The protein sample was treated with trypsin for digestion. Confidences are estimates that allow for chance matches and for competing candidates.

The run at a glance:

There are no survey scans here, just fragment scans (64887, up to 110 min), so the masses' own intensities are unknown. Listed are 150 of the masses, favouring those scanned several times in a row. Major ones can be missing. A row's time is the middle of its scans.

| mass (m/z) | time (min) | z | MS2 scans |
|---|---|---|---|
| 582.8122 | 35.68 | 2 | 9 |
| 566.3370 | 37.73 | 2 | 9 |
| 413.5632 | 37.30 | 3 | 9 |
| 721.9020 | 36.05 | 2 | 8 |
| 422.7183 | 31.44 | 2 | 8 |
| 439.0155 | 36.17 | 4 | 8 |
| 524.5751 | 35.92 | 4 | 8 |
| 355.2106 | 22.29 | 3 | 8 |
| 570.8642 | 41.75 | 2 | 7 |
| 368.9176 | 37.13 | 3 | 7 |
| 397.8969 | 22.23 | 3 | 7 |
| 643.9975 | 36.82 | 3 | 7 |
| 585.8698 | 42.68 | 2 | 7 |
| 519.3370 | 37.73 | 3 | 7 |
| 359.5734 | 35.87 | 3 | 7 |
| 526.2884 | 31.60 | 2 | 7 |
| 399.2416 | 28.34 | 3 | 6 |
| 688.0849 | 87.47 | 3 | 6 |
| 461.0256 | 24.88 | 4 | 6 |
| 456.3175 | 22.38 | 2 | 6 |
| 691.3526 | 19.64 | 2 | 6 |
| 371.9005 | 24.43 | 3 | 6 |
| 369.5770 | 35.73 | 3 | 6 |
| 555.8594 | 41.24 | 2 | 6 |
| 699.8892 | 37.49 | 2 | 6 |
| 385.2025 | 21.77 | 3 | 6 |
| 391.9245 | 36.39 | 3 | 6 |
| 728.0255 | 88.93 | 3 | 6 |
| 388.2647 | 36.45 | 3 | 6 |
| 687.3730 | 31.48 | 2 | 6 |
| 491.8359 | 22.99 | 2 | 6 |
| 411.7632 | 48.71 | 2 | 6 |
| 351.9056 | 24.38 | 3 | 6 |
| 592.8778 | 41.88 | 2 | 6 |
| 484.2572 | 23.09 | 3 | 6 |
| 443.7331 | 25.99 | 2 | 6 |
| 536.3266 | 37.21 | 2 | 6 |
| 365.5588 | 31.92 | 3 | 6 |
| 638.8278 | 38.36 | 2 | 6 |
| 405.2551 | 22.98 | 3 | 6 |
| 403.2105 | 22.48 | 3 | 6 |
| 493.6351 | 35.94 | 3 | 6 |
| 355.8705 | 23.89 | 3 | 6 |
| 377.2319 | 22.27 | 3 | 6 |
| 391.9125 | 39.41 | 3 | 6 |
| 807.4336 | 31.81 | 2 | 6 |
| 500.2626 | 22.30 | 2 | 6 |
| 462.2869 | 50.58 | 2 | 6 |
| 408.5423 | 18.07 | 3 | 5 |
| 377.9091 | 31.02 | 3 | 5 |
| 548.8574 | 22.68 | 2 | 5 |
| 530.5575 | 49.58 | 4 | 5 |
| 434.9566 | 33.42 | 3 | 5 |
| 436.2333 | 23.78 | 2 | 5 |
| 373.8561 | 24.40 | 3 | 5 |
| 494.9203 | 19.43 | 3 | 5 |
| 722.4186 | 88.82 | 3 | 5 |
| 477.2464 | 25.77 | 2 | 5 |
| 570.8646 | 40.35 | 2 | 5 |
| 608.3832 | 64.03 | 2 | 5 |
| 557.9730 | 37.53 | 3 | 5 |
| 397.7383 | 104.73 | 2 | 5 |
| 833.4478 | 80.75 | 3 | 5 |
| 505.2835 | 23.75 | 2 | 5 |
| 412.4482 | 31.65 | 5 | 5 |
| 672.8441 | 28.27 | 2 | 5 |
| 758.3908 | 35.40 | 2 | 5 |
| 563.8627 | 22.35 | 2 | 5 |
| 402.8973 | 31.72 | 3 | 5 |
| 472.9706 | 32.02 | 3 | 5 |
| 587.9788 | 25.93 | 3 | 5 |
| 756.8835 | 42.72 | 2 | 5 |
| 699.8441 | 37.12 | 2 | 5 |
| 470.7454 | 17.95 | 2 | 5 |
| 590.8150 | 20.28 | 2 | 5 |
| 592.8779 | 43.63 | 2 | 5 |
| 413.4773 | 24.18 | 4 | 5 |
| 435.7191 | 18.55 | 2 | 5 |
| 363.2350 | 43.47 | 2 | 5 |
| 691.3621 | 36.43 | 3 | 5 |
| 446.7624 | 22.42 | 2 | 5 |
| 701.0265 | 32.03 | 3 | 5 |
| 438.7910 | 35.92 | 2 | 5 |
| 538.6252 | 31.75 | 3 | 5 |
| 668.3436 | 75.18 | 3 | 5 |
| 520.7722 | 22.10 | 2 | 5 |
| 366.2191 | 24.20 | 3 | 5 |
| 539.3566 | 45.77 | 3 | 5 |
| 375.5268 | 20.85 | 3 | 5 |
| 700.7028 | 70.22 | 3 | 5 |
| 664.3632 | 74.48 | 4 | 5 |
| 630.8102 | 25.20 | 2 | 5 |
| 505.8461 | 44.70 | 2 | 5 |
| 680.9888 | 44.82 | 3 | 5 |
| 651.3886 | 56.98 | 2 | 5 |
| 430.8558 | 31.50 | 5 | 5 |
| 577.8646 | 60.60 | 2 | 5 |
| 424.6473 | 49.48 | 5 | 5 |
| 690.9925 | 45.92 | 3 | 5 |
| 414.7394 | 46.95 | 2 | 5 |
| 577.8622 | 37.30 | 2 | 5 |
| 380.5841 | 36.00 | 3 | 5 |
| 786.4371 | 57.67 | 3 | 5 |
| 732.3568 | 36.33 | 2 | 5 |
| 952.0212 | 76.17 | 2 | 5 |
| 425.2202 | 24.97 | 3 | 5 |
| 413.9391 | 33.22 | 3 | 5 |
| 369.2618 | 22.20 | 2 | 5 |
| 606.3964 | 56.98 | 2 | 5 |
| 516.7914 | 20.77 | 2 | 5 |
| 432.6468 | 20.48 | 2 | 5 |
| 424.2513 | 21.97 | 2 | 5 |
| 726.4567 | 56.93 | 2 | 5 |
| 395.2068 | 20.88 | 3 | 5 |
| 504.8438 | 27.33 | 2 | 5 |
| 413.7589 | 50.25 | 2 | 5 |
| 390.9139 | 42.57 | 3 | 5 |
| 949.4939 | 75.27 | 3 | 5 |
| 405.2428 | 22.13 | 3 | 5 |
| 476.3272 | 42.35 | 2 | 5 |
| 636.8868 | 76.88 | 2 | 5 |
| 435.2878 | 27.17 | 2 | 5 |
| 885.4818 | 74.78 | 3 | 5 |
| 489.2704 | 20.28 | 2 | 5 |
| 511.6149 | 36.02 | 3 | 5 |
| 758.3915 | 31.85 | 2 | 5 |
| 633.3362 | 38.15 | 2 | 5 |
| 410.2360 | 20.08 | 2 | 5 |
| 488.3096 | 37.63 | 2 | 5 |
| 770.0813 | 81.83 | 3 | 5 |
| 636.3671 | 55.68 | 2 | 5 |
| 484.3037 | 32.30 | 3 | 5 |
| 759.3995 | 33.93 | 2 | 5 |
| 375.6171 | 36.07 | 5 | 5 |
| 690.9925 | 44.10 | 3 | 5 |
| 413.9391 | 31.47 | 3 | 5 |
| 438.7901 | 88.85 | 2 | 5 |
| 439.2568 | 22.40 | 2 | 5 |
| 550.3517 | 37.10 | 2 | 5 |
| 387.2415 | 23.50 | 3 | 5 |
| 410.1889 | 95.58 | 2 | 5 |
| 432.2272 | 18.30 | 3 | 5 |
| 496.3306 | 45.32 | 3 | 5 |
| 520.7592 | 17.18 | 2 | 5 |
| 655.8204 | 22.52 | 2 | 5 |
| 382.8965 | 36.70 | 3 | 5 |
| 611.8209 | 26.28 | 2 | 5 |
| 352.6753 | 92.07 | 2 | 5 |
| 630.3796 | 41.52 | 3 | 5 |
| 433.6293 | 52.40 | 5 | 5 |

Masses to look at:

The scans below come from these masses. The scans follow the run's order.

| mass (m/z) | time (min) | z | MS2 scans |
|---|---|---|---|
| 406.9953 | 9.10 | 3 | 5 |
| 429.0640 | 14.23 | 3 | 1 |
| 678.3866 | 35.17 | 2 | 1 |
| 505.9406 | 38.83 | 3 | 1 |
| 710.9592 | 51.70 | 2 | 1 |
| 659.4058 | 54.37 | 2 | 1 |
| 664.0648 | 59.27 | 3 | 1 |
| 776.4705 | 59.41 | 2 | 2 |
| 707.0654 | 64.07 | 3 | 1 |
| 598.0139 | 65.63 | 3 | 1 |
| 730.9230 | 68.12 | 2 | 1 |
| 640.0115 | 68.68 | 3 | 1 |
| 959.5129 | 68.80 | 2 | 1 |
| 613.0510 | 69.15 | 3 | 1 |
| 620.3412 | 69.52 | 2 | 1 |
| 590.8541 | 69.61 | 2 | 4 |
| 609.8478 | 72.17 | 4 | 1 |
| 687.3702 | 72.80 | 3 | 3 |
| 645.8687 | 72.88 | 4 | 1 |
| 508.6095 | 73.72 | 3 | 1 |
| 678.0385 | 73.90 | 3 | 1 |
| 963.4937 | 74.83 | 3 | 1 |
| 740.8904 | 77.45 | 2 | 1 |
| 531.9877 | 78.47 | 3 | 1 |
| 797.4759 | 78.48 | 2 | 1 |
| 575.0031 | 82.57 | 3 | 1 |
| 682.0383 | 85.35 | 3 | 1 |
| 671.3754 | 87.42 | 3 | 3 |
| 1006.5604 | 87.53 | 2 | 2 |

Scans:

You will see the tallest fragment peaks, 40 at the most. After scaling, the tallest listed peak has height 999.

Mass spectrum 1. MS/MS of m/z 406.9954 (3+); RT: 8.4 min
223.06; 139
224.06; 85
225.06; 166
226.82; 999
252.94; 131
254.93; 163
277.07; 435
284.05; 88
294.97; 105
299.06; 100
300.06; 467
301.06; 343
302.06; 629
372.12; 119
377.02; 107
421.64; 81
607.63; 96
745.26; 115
Rank 1: not identified

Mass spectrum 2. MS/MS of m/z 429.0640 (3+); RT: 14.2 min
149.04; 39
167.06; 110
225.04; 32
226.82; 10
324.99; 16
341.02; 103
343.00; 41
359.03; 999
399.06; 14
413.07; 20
Rank 1: unknown

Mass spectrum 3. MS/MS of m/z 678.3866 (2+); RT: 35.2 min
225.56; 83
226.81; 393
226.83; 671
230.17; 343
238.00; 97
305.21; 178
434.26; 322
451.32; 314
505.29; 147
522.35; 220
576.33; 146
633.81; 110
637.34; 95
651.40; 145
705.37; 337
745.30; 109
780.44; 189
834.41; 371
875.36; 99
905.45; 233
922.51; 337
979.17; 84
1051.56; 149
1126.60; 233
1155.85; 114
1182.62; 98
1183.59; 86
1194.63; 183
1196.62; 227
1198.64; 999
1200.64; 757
Rank 1: [TMTpro]-EAAEQ[Deamidated]AK[TMTpro] - 0.99
Assignments: 305.21 intact tag, 434.26 b1, 451.32 y1, 505.29 b2, 522.35 y2, 576.33 b3, 651.40 y3, 705.37 b4, 780.44 y4, 834.41 b5, 905.45 b6, 922.51 y6

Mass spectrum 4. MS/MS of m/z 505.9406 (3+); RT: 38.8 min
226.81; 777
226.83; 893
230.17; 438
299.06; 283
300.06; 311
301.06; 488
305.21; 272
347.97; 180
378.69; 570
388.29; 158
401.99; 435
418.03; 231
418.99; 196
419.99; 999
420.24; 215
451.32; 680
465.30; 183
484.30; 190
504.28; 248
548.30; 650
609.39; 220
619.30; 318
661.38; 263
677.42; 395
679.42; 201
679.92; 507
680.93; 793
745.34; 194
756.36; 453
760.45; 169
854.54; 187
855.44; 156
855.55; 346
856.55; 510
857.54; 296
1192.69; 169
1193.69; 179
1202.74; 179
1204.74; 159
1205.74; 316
Rank 1: [TMTpro]-N[Deamidated]QLVHDETVR - 0.90; [TMTpro]-NQ[Deamidated]LVHDETVR - 0.10
The site of the modification is ambiguous.
Assignments (best match): 305.21 intact tag, 378.69 y6++, 420.24 b1, 504.28 y4, 548.30 b2, 619.30 y5, 661.38 b3, 756.36 y6, 760.45 b4, 855.44 y7

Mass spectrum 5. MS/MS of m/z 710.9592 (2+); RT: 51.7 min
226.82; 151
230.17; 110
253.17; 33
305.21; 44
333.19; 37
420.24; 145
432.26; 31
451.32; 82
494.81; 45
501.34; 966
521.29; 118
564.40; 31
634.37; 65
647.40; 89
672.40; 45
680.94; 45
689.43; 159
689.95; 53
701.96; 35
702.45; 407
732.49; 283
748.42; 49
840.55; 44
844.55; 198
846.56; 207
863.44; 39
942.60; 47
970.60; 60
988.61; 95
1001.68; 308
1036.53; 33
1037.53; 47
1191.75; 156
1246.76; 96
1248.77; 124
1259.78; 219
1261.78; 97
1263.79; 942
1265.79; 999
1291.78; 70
Rank 1: [TMTpro]-DLRPALK[TMTpro] - 0.80
Assignments: 305.21 intact tag, 420.24 b1, 451.32 y1, 501.34 y6++, 564.40 y2, 672.40 b3-NH3, 689.43 b3, 701.96 p-H2O++, 702.45 p-NH3++, 732.49 y4, 942.60 a6, 970.60 b6, 1001.68 y6
Likely interfering peptide: [TMTpro]-TDLNDTESDSTTLVASR (3+), giving 333.19 y3, 432.26 y4, 521.29 b2, 634.37 b3, 748.42 b4, 863.44 b5, 1036.53 y10

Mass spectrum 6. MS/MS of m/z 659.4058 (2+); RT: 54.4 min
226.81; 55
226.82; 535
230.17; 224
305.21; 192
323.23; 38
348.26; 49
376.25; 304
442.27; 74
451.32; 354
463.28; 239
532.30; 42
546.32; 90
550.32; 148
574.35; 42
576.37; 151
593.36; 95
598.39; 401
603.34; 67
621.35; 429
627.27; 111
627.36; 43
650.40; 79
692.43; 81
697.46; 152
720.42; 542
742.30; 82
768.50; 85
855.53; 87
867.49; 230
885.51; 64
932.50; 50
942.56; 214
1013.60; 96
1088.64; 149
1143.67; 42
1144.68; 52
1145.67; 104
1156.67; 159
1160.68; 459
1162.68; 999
Rank 1: [TMTpro]-ASSAVFK[TMTpro] - 0.99
Assignments: 305.21 intact tag, 348.26 a1, 376.25 b1, 451.32 y1, 463.28 b2, 532.30 b3-H2O, 550.32 b3, 593.36 a4, 598.39 y2, 603.34 b4-H2O, 621.35 b4, 650.40 p-H2O++, 692.43 a5, 697.46 y3, 720.42 b5, 768.50 y4, 855.53 y5, 867.49 b6, 942.56 y6

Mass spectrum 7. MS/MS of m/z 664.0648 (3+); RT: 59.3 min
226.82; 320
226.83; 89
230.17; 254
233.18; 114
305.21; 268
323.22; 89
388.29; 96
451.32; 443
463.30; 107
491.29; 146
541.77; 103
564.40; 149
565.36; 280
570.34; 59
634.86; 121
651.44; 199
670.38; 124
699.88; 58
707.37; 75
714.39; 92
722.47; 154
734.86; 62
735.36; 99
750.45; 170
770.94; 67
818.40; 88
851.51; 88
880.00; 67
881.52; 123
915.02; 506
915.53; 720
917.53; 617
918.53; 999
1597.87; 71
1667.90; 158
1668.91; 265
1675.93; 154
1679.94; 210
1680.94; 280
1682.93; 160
Rank 1: [TMTpro]-WSEK[TMTpro]EASLK[TMTpro] - 0.99
Assignments: 305.21 intact tag, 451.32 y1, 463.30 a1, 491.29 b1, 564.40 y2, 570.34 b4++, 634.86 b5++, 651.44 y3, 670.38 b6++, 707.37 b3, 722.47 y4, 750.45 y8++, 851.51 y5

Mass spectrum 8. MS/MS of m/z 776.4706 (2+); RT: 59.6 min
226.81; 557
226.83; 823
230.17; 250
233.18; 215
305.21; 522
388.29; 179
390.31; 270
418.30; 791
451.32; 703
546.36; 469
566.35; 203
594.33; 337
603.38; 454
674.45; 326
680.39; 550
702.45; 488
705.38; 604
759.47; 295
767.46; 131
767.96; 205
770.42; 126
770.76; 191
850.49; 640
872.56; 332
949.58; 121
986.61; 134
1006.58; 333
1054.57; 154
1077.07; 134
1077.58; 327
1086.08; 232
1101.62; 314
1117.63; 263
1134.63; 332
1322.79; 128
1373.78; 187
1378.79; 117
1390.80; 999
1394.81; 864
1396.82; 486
Rank 1: [TMTpro]-LQGVGINDK[TMTpro] - 0.99
Assignments: 305.21 intact tag, 390.31 a1, 418.30 b1, 451.32 y1, 546.36 b2, 566.35 y2, 603.38 b3, 674.45 a4, 680.39 y3, 702.45 b4, 759.47 b5, 767.46 p-H2O++, 767.96 p-NH3++, 850.49 y5, 872.56 b6, 986.61 b7, 1006.58 y7, 1101.62 b8, 1117.63 y8-NH3, 1134.63 y8

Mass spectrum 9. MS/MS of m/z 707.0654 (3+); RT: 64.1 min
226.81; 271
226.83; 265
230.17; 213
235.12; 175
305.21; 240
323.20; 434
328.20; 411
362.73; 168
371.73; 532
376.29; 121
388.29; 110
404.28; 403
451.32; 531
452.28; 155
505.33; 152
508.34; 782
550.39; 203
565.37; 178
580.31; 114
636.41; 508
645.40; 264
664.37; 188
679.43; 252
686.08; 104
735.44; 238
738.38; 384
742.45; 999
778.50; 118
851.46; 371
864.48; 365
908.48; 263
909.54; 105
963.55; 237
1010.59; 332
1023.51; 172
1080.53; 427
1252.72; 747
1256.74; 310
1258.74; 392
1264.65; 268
Rank 1: [TMTpro]-MGSTGIGN[Deamidated]GIAIPHGK[TMTpro] - 0.99
Assignments: 235.12 int(PH), 305.21 intact tag, 323.20 y3++, 371.73 y4++, 451.32 y1, 508.34 y2, 580.31 b3, 645.40 y3, 738.38 b5, 742.45 y4, 851.46 b6, 908.48 b7, 909.54 y6-NH3, 1023.51 b8, 1080.53 b9, 1264.65 b11

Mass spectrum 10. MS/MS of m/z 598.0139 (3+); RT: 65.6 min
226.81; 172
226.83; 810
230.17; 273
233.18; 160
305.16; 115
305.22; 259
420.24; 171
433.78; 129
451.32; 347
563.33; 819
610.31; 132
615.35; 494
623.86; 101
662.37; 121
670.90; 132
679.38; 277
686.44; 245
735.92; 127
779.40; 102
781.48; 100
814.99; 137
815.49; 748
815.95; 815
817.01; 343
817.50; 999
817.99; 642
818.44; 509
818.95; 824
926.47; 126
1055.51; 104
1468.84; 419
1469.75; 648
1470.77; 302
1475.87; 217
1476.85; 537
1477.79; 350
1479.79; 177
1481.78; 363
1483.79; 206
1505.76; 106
Rank 1: [TMTpro]-K[TMTpro]EFTDQIFR - 0.99
Assignments: 305.16 y2-NH3, 305.22 intact tag, 433.78 b2++, 563.33 y4, 615.35 b5++, 679.38 b6++, 735.92 b7++, 779.40 y6, 926.47 y7, 1055.51 y8

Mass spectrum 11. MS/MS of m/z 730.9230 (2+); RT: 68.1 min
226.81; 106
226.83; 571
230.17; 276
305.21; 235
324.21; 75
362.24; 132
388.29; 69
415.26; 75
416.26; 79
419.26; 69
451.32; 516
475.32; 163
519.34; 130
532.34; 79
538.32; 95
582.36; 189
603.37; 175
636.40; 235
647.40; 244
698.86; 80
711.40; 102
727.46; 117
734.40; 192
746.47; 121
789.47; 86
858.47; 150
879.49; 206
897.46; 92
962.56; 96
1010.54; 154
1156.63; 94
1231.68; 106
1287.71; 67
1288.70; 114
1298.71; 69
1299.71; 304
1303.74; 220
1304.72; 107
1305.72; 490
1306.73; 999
Rank 1: [TMTpro]-GIQFEMK[TMTpro] - 0.99
Assignments: 305.21 intact tag, 362.24 b1, 451.32 y1, 475.32 b2, 582.36 y2, 603.37 b3, 711.40 y3, 858.47 y4, 879.49 b5, 1010.54 b6

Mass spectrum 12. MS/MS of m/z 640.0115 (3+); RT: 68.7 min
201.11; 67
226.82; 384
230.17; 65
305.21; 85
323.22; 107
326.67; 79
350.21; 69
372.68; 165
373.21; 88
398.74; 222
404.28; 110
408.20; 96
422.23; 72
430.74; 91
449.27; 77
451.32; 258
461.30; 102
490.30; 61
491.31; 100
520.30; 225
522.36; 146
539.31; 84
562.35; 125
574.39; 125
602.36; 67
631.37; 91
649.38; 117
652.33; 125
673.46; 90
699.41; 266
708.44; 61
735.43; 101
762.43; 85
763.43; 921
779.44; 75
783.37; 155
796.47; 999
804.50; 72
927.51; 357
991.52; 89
Rank 1: [TMTpro]-VSASNPMMPPSIGAVR - 0.99
Assignments: 305.21 intact tag, 350.21 y7++, 398.74 y8++, 404.28 b1, 491.31 b2, 562.35 b3, 602.36 y6, 631.37 b4-H2O, 649.38 b4, 699.41 y7, 735.43 a5, 763.43 b5, 779.44 y8-NH3, 796.47 y8, 927.51 y9, 991.52 b7

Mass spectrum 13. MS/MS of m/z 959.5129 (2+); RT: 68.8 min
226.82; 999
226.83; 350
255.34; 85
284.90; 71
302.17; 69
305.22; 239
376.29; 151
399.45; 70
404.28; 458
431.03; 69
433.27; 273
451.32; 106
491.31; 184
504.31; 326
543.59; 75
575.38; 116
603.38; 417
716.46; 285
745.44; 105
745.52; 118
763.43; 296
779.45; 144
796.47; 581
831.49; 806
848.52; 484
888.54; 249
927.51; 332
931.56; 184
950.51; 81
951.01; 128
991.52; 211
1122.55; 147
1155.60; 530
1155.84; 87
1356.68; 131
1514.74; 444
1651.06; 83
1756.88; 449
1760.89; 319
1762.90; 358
The same neutral mass as scan 12, at another charge and at about the same time. Recurring here: scan 12's b1, b2, b5, b7, y8 and y9.
Rank 1: [TMTpro]-VSASNPMMPPSIGAVR - 0.90
Assignments: 305.22 intact tag, 376.29 a1, 404.28 b1, 491.31 b2, 763.43 b5, 779.45 y8-NH3, 796.47 y8, 927.51 y9, 950.51 p-H2O++, 951.01 p-NH3++, 991.52 b7, 1122.55 b8, 1155.60 y11, 1356.68 y13, 1514.74 y15

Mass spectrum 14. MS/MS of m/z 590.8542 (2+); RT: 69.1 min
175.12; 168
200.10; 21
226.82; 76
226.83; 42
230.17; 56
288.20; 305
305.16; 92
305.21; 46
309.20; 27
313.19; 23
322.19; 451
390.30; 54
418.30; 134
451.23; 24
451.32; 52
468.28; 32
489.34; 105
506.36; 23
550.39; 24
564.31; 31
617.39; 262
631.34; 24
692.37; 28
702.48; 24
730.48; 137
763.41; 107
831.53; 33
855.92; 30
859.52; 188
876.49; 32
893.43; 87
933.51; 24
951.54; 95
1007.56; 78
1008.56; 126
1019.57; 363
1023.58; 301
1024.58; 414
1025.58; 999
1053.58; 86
Rank 1: [TMTpro]-LAQLEFR - 0.99
Assignments: 175.12 y1, 305.16 y2-NH3, 305.21 intact tag, 313.19 int(AQL), 322.19 y2, 390.30 a1, 418.30 b1, 451.23 y3, 489.34 b2, 564.31 y4, 617.39 b3, 692.37 y5, 702.48 a4, 730.48 b4, 763.41 y6, 831.53 a5, 859.52 b5

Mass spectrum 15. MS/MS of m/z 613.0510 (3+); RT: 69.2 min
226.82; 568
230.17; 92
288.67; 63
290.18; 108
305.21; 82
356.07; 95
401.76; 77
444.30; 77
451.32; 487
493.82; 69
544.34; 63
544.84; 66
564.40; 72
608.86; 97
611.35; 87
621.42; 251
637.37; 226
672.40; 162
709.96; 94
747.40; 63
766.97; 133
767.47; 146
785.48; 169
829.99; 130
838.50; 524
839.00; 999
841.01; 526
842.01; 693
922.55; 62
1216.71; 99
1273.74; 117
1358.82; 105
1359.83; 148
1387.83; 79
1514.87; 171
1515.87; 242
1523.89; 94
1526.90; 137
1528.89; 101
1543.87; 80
Rank 1: [TMTpro]-DRLILATEGLK[TMTpro] - 0.99
Assignments: 288.67 b2++, 305.21 intact tag, 401.76 b4++, 451.32 y1, 493.82 b6++, 544.34 b7++, 544.84 b7++ M+1, 564.40 y2, 608.86 b8++, 621.42 y3, 637.37 b9++, 672.40 b3-NH3, 785.48 b4-NH3, 922.55 y6, 1216.71 b8, 1273.74 b9

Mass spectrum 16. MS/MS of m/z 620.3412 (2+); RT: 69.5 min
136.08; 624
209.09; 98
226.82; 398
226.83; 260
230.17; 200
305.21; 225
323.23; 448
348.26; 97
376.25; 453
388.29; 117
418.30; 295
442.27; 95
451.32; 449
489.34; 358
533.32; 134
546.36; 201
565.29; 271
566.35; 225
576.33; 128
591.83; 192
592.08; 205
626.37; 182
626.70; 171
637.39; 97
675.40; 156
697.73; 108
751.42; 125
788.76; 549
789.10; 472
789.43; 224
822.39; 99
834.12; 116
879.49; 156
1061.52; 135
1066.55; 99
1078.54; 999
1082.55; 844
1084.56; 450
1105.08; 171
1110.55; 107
Rank 1: [TMTpro]-IQEFGWR - 0.70; [TMTpro]-LQEFGWR - 0.20
Mass alone cannot separate the I and L versions.
Assignments (best match): 305.21 intact tag, 418.30 b1, 546.36 b2, 565.29 y4, 675.40 b3, 822.39 y6, 879.49 b5

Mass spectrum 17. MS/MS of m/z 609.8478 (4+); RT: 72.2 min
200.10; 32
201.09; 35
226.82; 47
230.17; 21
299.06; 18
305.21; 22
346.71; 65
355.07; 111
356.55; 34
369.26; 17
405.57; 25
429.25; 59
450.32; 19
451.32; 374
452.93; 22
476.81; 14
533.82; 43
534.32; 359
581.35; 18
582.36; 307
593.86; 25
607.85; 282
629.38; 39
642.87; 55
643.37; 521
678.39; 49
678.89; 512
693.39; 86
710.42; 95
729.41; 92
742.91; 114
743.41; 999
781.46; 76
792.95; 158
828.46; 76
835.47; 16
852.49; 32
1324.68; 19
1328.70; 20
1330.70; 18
Rank 1: [TMTpro]-K[TMTpro]TNDFAAEVAAQMK[TMTpro] - 0.99
Assignments: 200.10 int(AQ), 201.09 int(AE), 305.21 intact tag, 369.26 b1++, 451.32 y1, 476.81 b3++, 534.32 b4++, 582.36 y2, 607.85 b5++, 643.37 b6++, 678.89 b7++, 693.39 y3-NH3, 710.42 y3, 743.41 b8++, 781.46 y4, 792.95 b9++, 828.46 b10++, 835.47 y5-NH3, 852.49 y5

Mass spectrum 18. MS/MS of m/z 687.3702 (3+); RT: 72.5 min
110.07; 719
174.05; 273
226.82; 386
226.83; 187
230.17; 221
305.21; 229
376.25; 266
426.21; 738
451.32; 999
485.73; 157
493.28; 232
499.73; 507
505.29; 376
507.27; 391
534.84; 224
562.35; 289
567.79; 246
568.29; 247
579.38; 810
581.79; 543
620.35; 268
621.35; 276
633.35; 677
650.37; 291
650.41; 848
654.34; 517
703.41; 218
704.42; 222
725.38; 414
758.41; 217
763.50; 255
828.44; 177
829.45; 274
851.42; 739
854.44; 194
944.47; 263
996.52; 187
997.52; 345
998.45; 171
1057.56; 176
Rank 1: [TMTpro]-AEQW[Dioxidation]M[Oxidation]LDALAQK[TMTpro] - 0.75; [TMTpro]-AEQW[Dioxidation]M[Oxidation]IDALAQK[TMTpro] - 0.15
Mass alone cannot separate the I and L versions.
Assignments (best match): 305.21 intact tag, 376.25 b1, 451.32 y1, 505.29 b2, 562.35 y2-NH3, 579.38 y2, 633.35 b3, 650.41 y3, 763.50 y4, 851.42 b4, 998.45 b5

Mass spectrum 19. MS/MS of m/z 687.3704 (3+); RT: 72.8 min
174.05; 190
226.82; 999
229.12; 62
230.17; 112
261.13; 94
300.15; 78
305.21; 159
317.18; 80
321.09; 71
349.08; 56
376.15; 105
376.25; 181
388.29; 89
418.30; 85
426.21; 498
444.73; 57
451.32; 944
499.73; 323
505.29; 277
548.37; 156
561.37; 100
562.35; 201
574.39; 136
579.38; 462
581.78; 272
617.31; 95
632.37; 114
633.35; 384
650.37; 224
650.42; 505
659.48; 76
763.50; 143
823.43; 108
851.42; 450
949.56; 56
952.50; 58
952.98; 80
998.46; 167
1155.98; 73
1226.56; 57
Rank 1: [TMTpro]-AEQW[Dioxidation]M[Oxidation]LDALAQK[TMTpro] - 0.75; [TMTpro]-AEQW[Dioxidation]M[Oxidation]IDALAQK[TMTpro] - 0.15
Mass alone cannot separate the I and L versions.
Assignments (best match): 229.12 int(LD), 261.13 int(M[Oxidation]L), 300.15 int(LDA), 305.21 intact tag, 376.15 int(M[Oxidation]LD), 376.25 b1, 451.32 y1, 505.29 b2, 561.37 y2-H2O, 562.35 y2-NH3, 579.38 y2, 633.35 b3, 650.42 y3, 763.50 y4, 823.43 a4, 851.42 b4, 949.56 y6, 998.46 b5, 1226.56 b7

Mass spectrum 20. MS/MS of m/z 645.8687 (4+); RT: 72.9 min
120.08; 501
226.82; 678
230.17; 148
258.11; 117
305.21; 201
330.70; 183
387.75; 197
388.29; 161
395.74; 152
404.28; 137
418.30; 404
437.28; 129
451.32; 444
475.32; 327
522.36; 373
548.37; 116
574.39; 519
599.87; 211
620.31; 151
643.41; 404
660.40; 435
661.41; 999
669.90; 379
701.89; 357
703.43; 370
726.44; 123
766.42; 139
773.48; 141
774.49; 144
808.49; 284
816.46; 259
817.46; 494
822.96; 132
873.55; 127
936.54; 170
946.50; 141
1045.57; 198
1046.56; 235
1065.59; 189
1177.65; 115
Rank 1: [TMTpro]-IGVSFQELGM[Oxidation]K[TMTpro]DEAK[TMTpro] - 0.99
Assignments: 120.08 F immonium, 258.11 int(QE), 305.21 intact tag, 418.30 b1, 451.32 y1, 475.32 b2, 522.36 y2, 574.39 b3, 599.87 y5++, 643.41 b4-H2O, 661.41 b4, 669.90 y7-CH4SO++, 701.89 y7++, 766.42 y4, 808.49 b5, 822.96 y9++, 936.54 b6, 1065.59 b7

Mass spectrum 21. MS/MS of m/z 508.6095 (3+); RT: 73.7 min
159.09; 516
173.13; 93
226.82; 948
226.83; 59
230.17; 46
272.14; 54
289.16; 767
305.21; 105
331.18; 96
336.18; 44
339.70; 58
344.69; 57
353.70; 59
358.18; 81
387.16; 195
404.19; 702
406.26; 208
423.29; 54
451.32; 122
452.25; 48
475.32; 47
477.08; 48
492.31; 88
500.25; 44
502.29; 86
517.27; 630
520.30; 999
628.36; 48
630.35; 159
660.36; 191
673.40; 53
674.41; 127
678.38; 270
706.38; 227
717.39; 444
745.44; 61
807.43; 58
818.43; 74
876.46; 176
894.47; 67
Rank 1: [TMTpro]-TNWTSLLN[Deamidated]GGR - 0.99
Assignments: 159.09 W immonium, 272.14 y3-NH3, 289.16 y3, 305.21 intact tag, 387.16 y4-NH3, 404.19 y4, 406.26 b1, 492.31 a2, 500.25 y5-NH3, 502.29 b2-H2O, 517.27 y5, 520.30 b2, 630.35 y6, 678.38 a3, 706.38 b3, 717.39 y7, 807.43 b4, 818.43 y8, 876.46 b5-H2O, 894.47 b5

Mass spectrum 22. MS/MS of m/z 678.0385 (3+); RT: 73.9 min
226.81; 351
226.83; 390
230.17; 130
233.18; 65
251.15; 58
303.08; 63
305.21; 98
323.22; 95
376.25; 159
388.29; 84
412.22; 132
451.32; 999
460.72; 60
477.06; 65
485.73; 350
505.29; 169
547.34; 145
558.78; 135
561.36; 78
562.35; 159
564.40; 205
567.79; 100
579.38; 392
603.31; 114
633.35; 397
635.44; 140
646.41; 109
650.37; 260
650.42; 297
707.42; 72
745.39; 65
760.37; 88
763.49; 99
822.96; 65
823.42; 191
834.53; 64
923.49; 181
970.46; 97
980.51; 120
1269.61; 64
Rank 1: [TMTpro]-AEQW[Trp->Kynurenin]M[Oxidation]LDALAQK[TMTpro] - 0.75; [TMTpro]-AEQW[Trp->Kynurenin]M[Oxidation]IDALAQK[TMTpro] - 0.15
Mass alone cannot separate the I and L versions.
Assignments (best match): 305.21 intact tag, 376.25 b1, 451.32 y1, 505.29 b2, 562.35 y2-NH3, 579.38 y2, 633.35 b3, 650.42 y3, 763.49 y4, 823.42 b4, 834.53 y5, 970.46 b5, 1269.61 b8

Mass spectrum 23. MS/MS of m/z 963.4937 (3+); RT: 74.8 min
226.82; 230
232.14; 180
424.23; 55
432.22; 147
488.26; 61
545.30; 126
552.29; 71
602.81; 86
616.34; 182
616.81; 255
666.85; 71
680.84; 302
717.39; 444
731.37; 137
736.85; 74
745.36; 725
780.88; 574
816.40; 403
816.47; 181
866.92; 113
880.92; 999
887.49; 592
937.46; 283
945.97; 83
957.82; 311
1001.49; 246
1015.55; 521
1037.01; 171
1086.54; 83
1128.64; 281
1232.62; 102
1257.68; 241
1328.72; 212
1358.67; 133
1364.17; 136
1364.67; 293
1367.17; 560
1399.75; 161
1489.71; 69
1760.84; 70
Rank 1: [TMTpro]-ERQEQQEQEAAELQAVTAIAEGR - 0.99
Assignments: 232.14 y2, 424.23 b4++, 432.22 y4, 488.26 b5++, 545.30 y5, 552.29 b6++, 616.34 y6, 616.81 b7++, 680.84 b8++, 717.39 y7, 736.85 b9-NH3++, 745.36 b9++, 780.88 b10++, 816.40 b11++, 880.92 b12++, 887.49 y9, 937.46 b13++, 957.82 p-NH3+++, 1001.49 b14++, 1015.55 y10, 1037.01 b15++, 1086.54 b16++, 1128.64 y11, 1232.62 b7, 1257.68 y12, 1328.72 y13, 1399.75 y14, 1489.71 b9, 1760.84 b12

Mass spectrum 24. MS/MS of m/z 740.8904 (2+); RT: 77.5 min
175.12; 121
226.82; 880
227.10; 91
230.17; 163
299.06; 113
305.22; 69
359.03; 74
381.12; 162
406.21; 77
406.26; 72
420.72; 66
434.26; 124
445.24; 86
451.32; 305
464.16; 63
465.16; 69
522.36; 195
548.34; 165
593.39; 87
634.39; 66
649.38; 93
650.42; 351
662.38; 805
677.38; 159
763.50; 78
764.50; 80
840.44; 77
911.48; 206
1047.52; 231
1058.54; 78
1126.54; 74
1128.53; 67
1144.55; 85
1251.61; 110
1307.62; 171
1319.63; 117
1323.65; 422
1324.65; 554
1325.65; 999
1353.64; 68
Rank 1: [TMTpro]-ESGVYAFFTR - 0.90
Assignments: 175.12 y1, 305.22 intact tag, 406.21 y3-NH3, 406.26 a1, 434.26 b1, 649.38 a4, 677.38 b4, 840.44 b5, 911.48 b6, 1047.52 y9, 1058.54 b7

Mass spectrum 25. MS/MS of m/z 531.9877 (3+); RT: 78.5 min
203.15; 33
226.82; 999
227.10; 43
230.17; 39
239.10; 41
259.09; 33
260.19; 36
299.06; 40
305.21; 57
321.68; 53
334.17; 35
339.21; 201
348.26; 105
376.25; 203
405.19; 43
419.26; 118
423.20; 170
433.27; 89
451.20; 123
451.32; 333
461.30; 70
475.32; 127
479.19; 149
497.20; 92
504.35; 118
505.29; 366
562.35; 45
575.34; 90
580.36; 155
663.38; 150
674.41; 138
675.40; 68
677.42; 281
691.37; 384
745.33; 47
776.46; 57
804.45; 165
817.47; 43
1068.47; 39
Rank 1: [TMTpro]-AEWILPEK[TMTpro] - 0.99
Assignments: 227.10 int(PE), 305.21 intact tag, 339.21 y3++, 348.26 a1, 376.25 b1, 451.32 y1, 505.29 b2, 562.35 y2-H2O, 580.36 y2, 663.38 a3, 677.42 y3, 691.37 b3, 776.46 a4, 804.45 b4

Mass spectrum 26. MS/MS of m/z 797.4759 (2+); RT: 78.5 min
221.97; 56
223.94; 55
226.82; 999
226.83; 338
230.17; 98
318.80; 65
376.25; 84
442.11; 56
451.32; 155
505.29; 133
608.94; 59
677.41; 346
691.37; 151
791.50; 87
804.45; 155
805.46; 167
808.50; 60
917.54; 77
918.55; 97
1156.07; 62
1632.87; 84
The same neutral mass as scan 25, in a different charge state and at about the same time. The peaks in common include scan 25's b1, b2, b3, b4, y1 and y3.
Rank 1: [TMTpro]-AEWILPEK[TMTpro] - 0.99
Assignments: 376.25 b1, 451.32 y1, 505.29 b2, 677.41 y3, 691.37 b3, 804.45 b4, 917.54 b5

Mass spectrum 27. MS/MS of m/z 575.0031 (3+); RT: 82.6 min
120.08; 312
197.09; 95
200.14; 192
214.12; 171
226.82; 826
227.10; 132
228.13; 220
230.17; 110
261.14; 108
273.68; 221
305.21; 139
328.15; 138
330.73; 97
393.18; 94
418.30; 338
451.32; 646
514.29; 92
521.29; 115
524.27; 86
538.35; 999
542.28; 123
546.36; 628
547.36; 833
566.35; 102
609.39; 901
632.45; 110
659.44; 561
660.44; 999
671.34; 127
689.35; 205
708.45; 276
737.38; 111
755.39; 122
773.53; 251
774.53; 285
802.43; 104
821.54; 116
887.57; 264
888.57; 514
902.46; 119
Rank 1: VNPETTLFLVASK[TMTpro] - 0.99
Assignments: 120.08 F immonium, 197.09 b2-NH3, 214.12 b2, 305.21 intact tag, 328.15 int(PET), 451.32 y1, 538.35 y2, 542.28 int(PETTL), 609.39 y3, 689.35 int(PETTLF), 708.45 y4, 737.38 b7-H2O, 755.39 b7, 821.54 y5, 902.46 b8

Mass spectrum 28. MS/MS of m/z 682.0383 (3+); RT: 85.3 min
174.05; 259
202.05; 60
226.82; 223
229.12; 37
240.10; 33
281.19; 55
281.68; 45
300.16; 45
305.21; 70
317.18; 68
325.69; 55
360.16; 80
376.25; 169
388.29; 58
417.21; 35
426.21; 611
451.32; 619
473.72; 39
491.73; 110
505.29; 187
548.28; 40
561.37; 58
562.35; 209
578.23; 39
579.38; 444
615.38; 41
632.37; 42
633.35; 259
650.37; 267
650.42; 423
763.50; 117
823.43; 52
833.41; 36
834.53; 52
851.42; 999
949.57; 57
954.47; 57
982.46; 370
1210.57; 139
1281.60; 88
Rank 1: [TMTpro]-AEQW[Dioxidation]MLDALAQK[TMTpro] - 0.75; [TMTpro]-AEQW[Dioxidation]MIDALAQK[TMTpro] - 0.15
Mass alone cannot separate the I and L versions.
Assignments (best match): 229.12 int(LD), 281.68 y2-NH3++, 300.16 int(LDA), 305.21 intact tag, 360.16 int(MLD), 376.25 b1, 451.32 y1, 505.29 b2, 561.37 y2-H2O, 562.35 y2-NH3, 578.23 int(W[Dioxidation]MLD), 579.38 y2, 633.35 b3, 650.42 y3, 763.50 y4, 823.43 a4, 833.41 b4-H2O, 834.53 y5, 851.42 b4, 949.57 y6, 954.47 a5, 982.46 b5, 1210.57 b7, 1281.60 b8

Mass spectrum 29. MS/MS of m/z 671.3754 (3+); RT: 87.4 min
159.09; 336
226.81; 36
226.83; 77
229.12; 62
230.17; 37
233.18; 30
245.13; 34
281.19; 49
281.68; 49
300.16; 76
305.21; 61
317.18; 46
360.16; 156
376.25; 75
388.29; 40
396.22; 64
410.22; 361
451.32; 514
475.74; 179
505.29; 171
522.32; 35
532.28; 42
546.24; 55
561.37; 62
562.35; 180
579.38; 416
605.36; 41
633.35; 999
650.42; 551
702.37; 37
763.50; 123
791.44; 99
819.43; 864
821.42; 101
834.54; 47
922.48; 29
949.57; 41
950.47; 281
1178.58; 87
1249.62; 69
Rank 1: [TMTpro]-AEQWMLDALAQK[TMTpro] - 0.60; [TMTpro]-AEQWMIDALAQK[TMTpro] - 0.35
Mass alone cannot separate the I and L versions.
Assignments (best match): 159.09 W immonium, 229.12 int(LD), 245.13 int(ML), 281.68 y2-NH3++, 300.16 int(LDA), 305.21 intact tag, 360.16 int(MLD), 376.25 b1, 451.32 y1, 505.29 b2, 546.24 int(WMLD), 561.37 y2-H2O, 562.35 y2-NH3, 579.38 y2, 605.36 a3, 633.35 b3, 650.42 y3, 763.50 y4, 791.44 a4, 819.43 b4, 834.54 y5, 922.48 a5, 949.57 y6, 950.47 b5, 1178.58 b7, 1249.62 b8

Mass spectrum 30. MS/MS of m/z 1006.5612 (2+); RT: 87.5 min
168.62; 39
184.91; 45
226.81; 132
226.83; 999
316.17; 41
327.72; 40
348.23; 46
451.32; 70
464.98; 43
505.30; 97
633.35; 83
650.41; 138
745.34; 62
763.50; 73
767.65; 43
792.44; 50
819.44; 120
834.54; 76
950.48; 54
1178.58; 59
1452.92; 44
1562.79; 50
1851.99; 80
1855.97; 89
Rank 1: [TMTpro]-AEQWMLDALAQK[TMTpro] - 0.60; [TMTpro]-AEQWMIDALAQK[TMTpro] - 0.35
Mass alone cannot separate the I and L versions.
Assignments (best match): 451.32 y1, 505.30 b2, 633.35 b3, 650.41 y3, 763.50 y4, 819.44 b4, 834.54 y5, 950.48 b5, 1178.58 b7

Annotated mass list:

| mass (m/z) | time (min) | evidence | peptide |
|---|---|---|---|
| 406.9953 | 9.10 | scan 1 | unknown |
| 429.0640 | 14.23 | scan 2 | unknown |
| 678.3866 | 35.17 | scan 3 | [TMTpro]-EAAEQ[Deamidated]AK[TMTpro] |
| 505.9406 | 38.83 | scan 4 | [TMTpro]-N[Deamidated]QLVHDETVR (site uncertain) |
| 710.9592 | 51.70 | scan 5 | [TMTpro]-DLRPALK[TMTpro] (uncertain) |
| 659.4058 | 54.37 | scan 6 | [TMTpro]-ASSAVFK[TMTpro] |
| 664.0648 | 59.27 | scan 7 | [TMTpro]-WSEK[TMTpro]EASLK[TMTpro] |
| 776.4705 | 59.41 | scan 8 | [TMTpro]-LQGVGINDK[TMTpro] |
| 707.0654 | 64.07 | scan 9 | [TMTpro]-MGSTGIGN[Deamidated]GIAIPHGK[TMTpro] |
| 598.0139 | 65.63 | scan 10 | [TMTpro]-K[TMTpro]EFTDQIFR |
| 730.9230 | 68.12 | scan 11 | [TMTpro]-GIQFEMK[TMTpro] |
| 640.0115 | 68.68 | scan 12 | [TMTpro]-VSASNPMMPPSIGAVR |
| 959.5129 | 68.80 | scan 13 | [TMTpro]-VSASNPMMPPSIGAVR |
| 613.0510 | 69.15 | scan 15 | [TMTpro]-DRLILATEGLK[TMTpro] |
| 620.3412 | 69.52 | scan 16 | [TMTpro]-IQEFGWR (I or L uncertain) |
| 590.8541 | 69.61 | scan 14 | [TMTpro]-LAQLEFR |
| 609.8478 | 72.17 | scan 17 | [TMTpro]-K[TMTpro]TNDFAAEVAAQMK[TMTpro] |
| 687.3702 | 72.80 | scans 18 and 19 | [TMTpro]-AEQW[Dioxidation]M[Oxidation]LDALAQK[TMTpro] (I or L uncertain) |
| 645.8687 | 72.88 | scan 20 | [TMTpro]-IGVSFQELGM[Oxidation]K[TMTpro]DEAK[TMTpro] |
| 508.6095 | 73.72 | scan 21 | [TMTpro]-TNWTSLLN[Deamidated]GGR |
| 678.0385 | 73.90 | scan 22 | [TMTpro]-AEQW[Trp->Kynurenin]M[Oxidation]LDALAQK[TMTpro] (I or L uncertain) |
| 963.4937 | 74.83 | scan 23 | [TMTpro]-ERQEQQEQEAAELQAVTAIAEGR |
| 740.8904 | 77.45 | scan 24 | [TMTpro]-ESGVYAFFTR |
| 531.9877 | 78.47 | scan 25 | [TMTpro]-AEWILPEK[TMTpro] |
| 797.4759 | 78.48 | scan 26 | [TMTpro]-AEWILPEK[TMTpro] |
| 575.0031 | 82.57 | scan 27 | VNPETTLFLVASK[TMTpro] |
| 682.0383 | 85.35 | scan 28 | [TMTpro]-AEQW[Dioxidation]MLDALAQK[TMTpro] (I or L uncertain) |
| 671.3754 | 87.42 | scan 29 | [TMTpro]-AEQWMLDALAQK[TMTpro] (I or L uncertain) |
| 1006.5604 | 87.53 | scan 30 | [TMTpro]-AEQWMLDALAQK[TMTpro] (I or L uncertain) |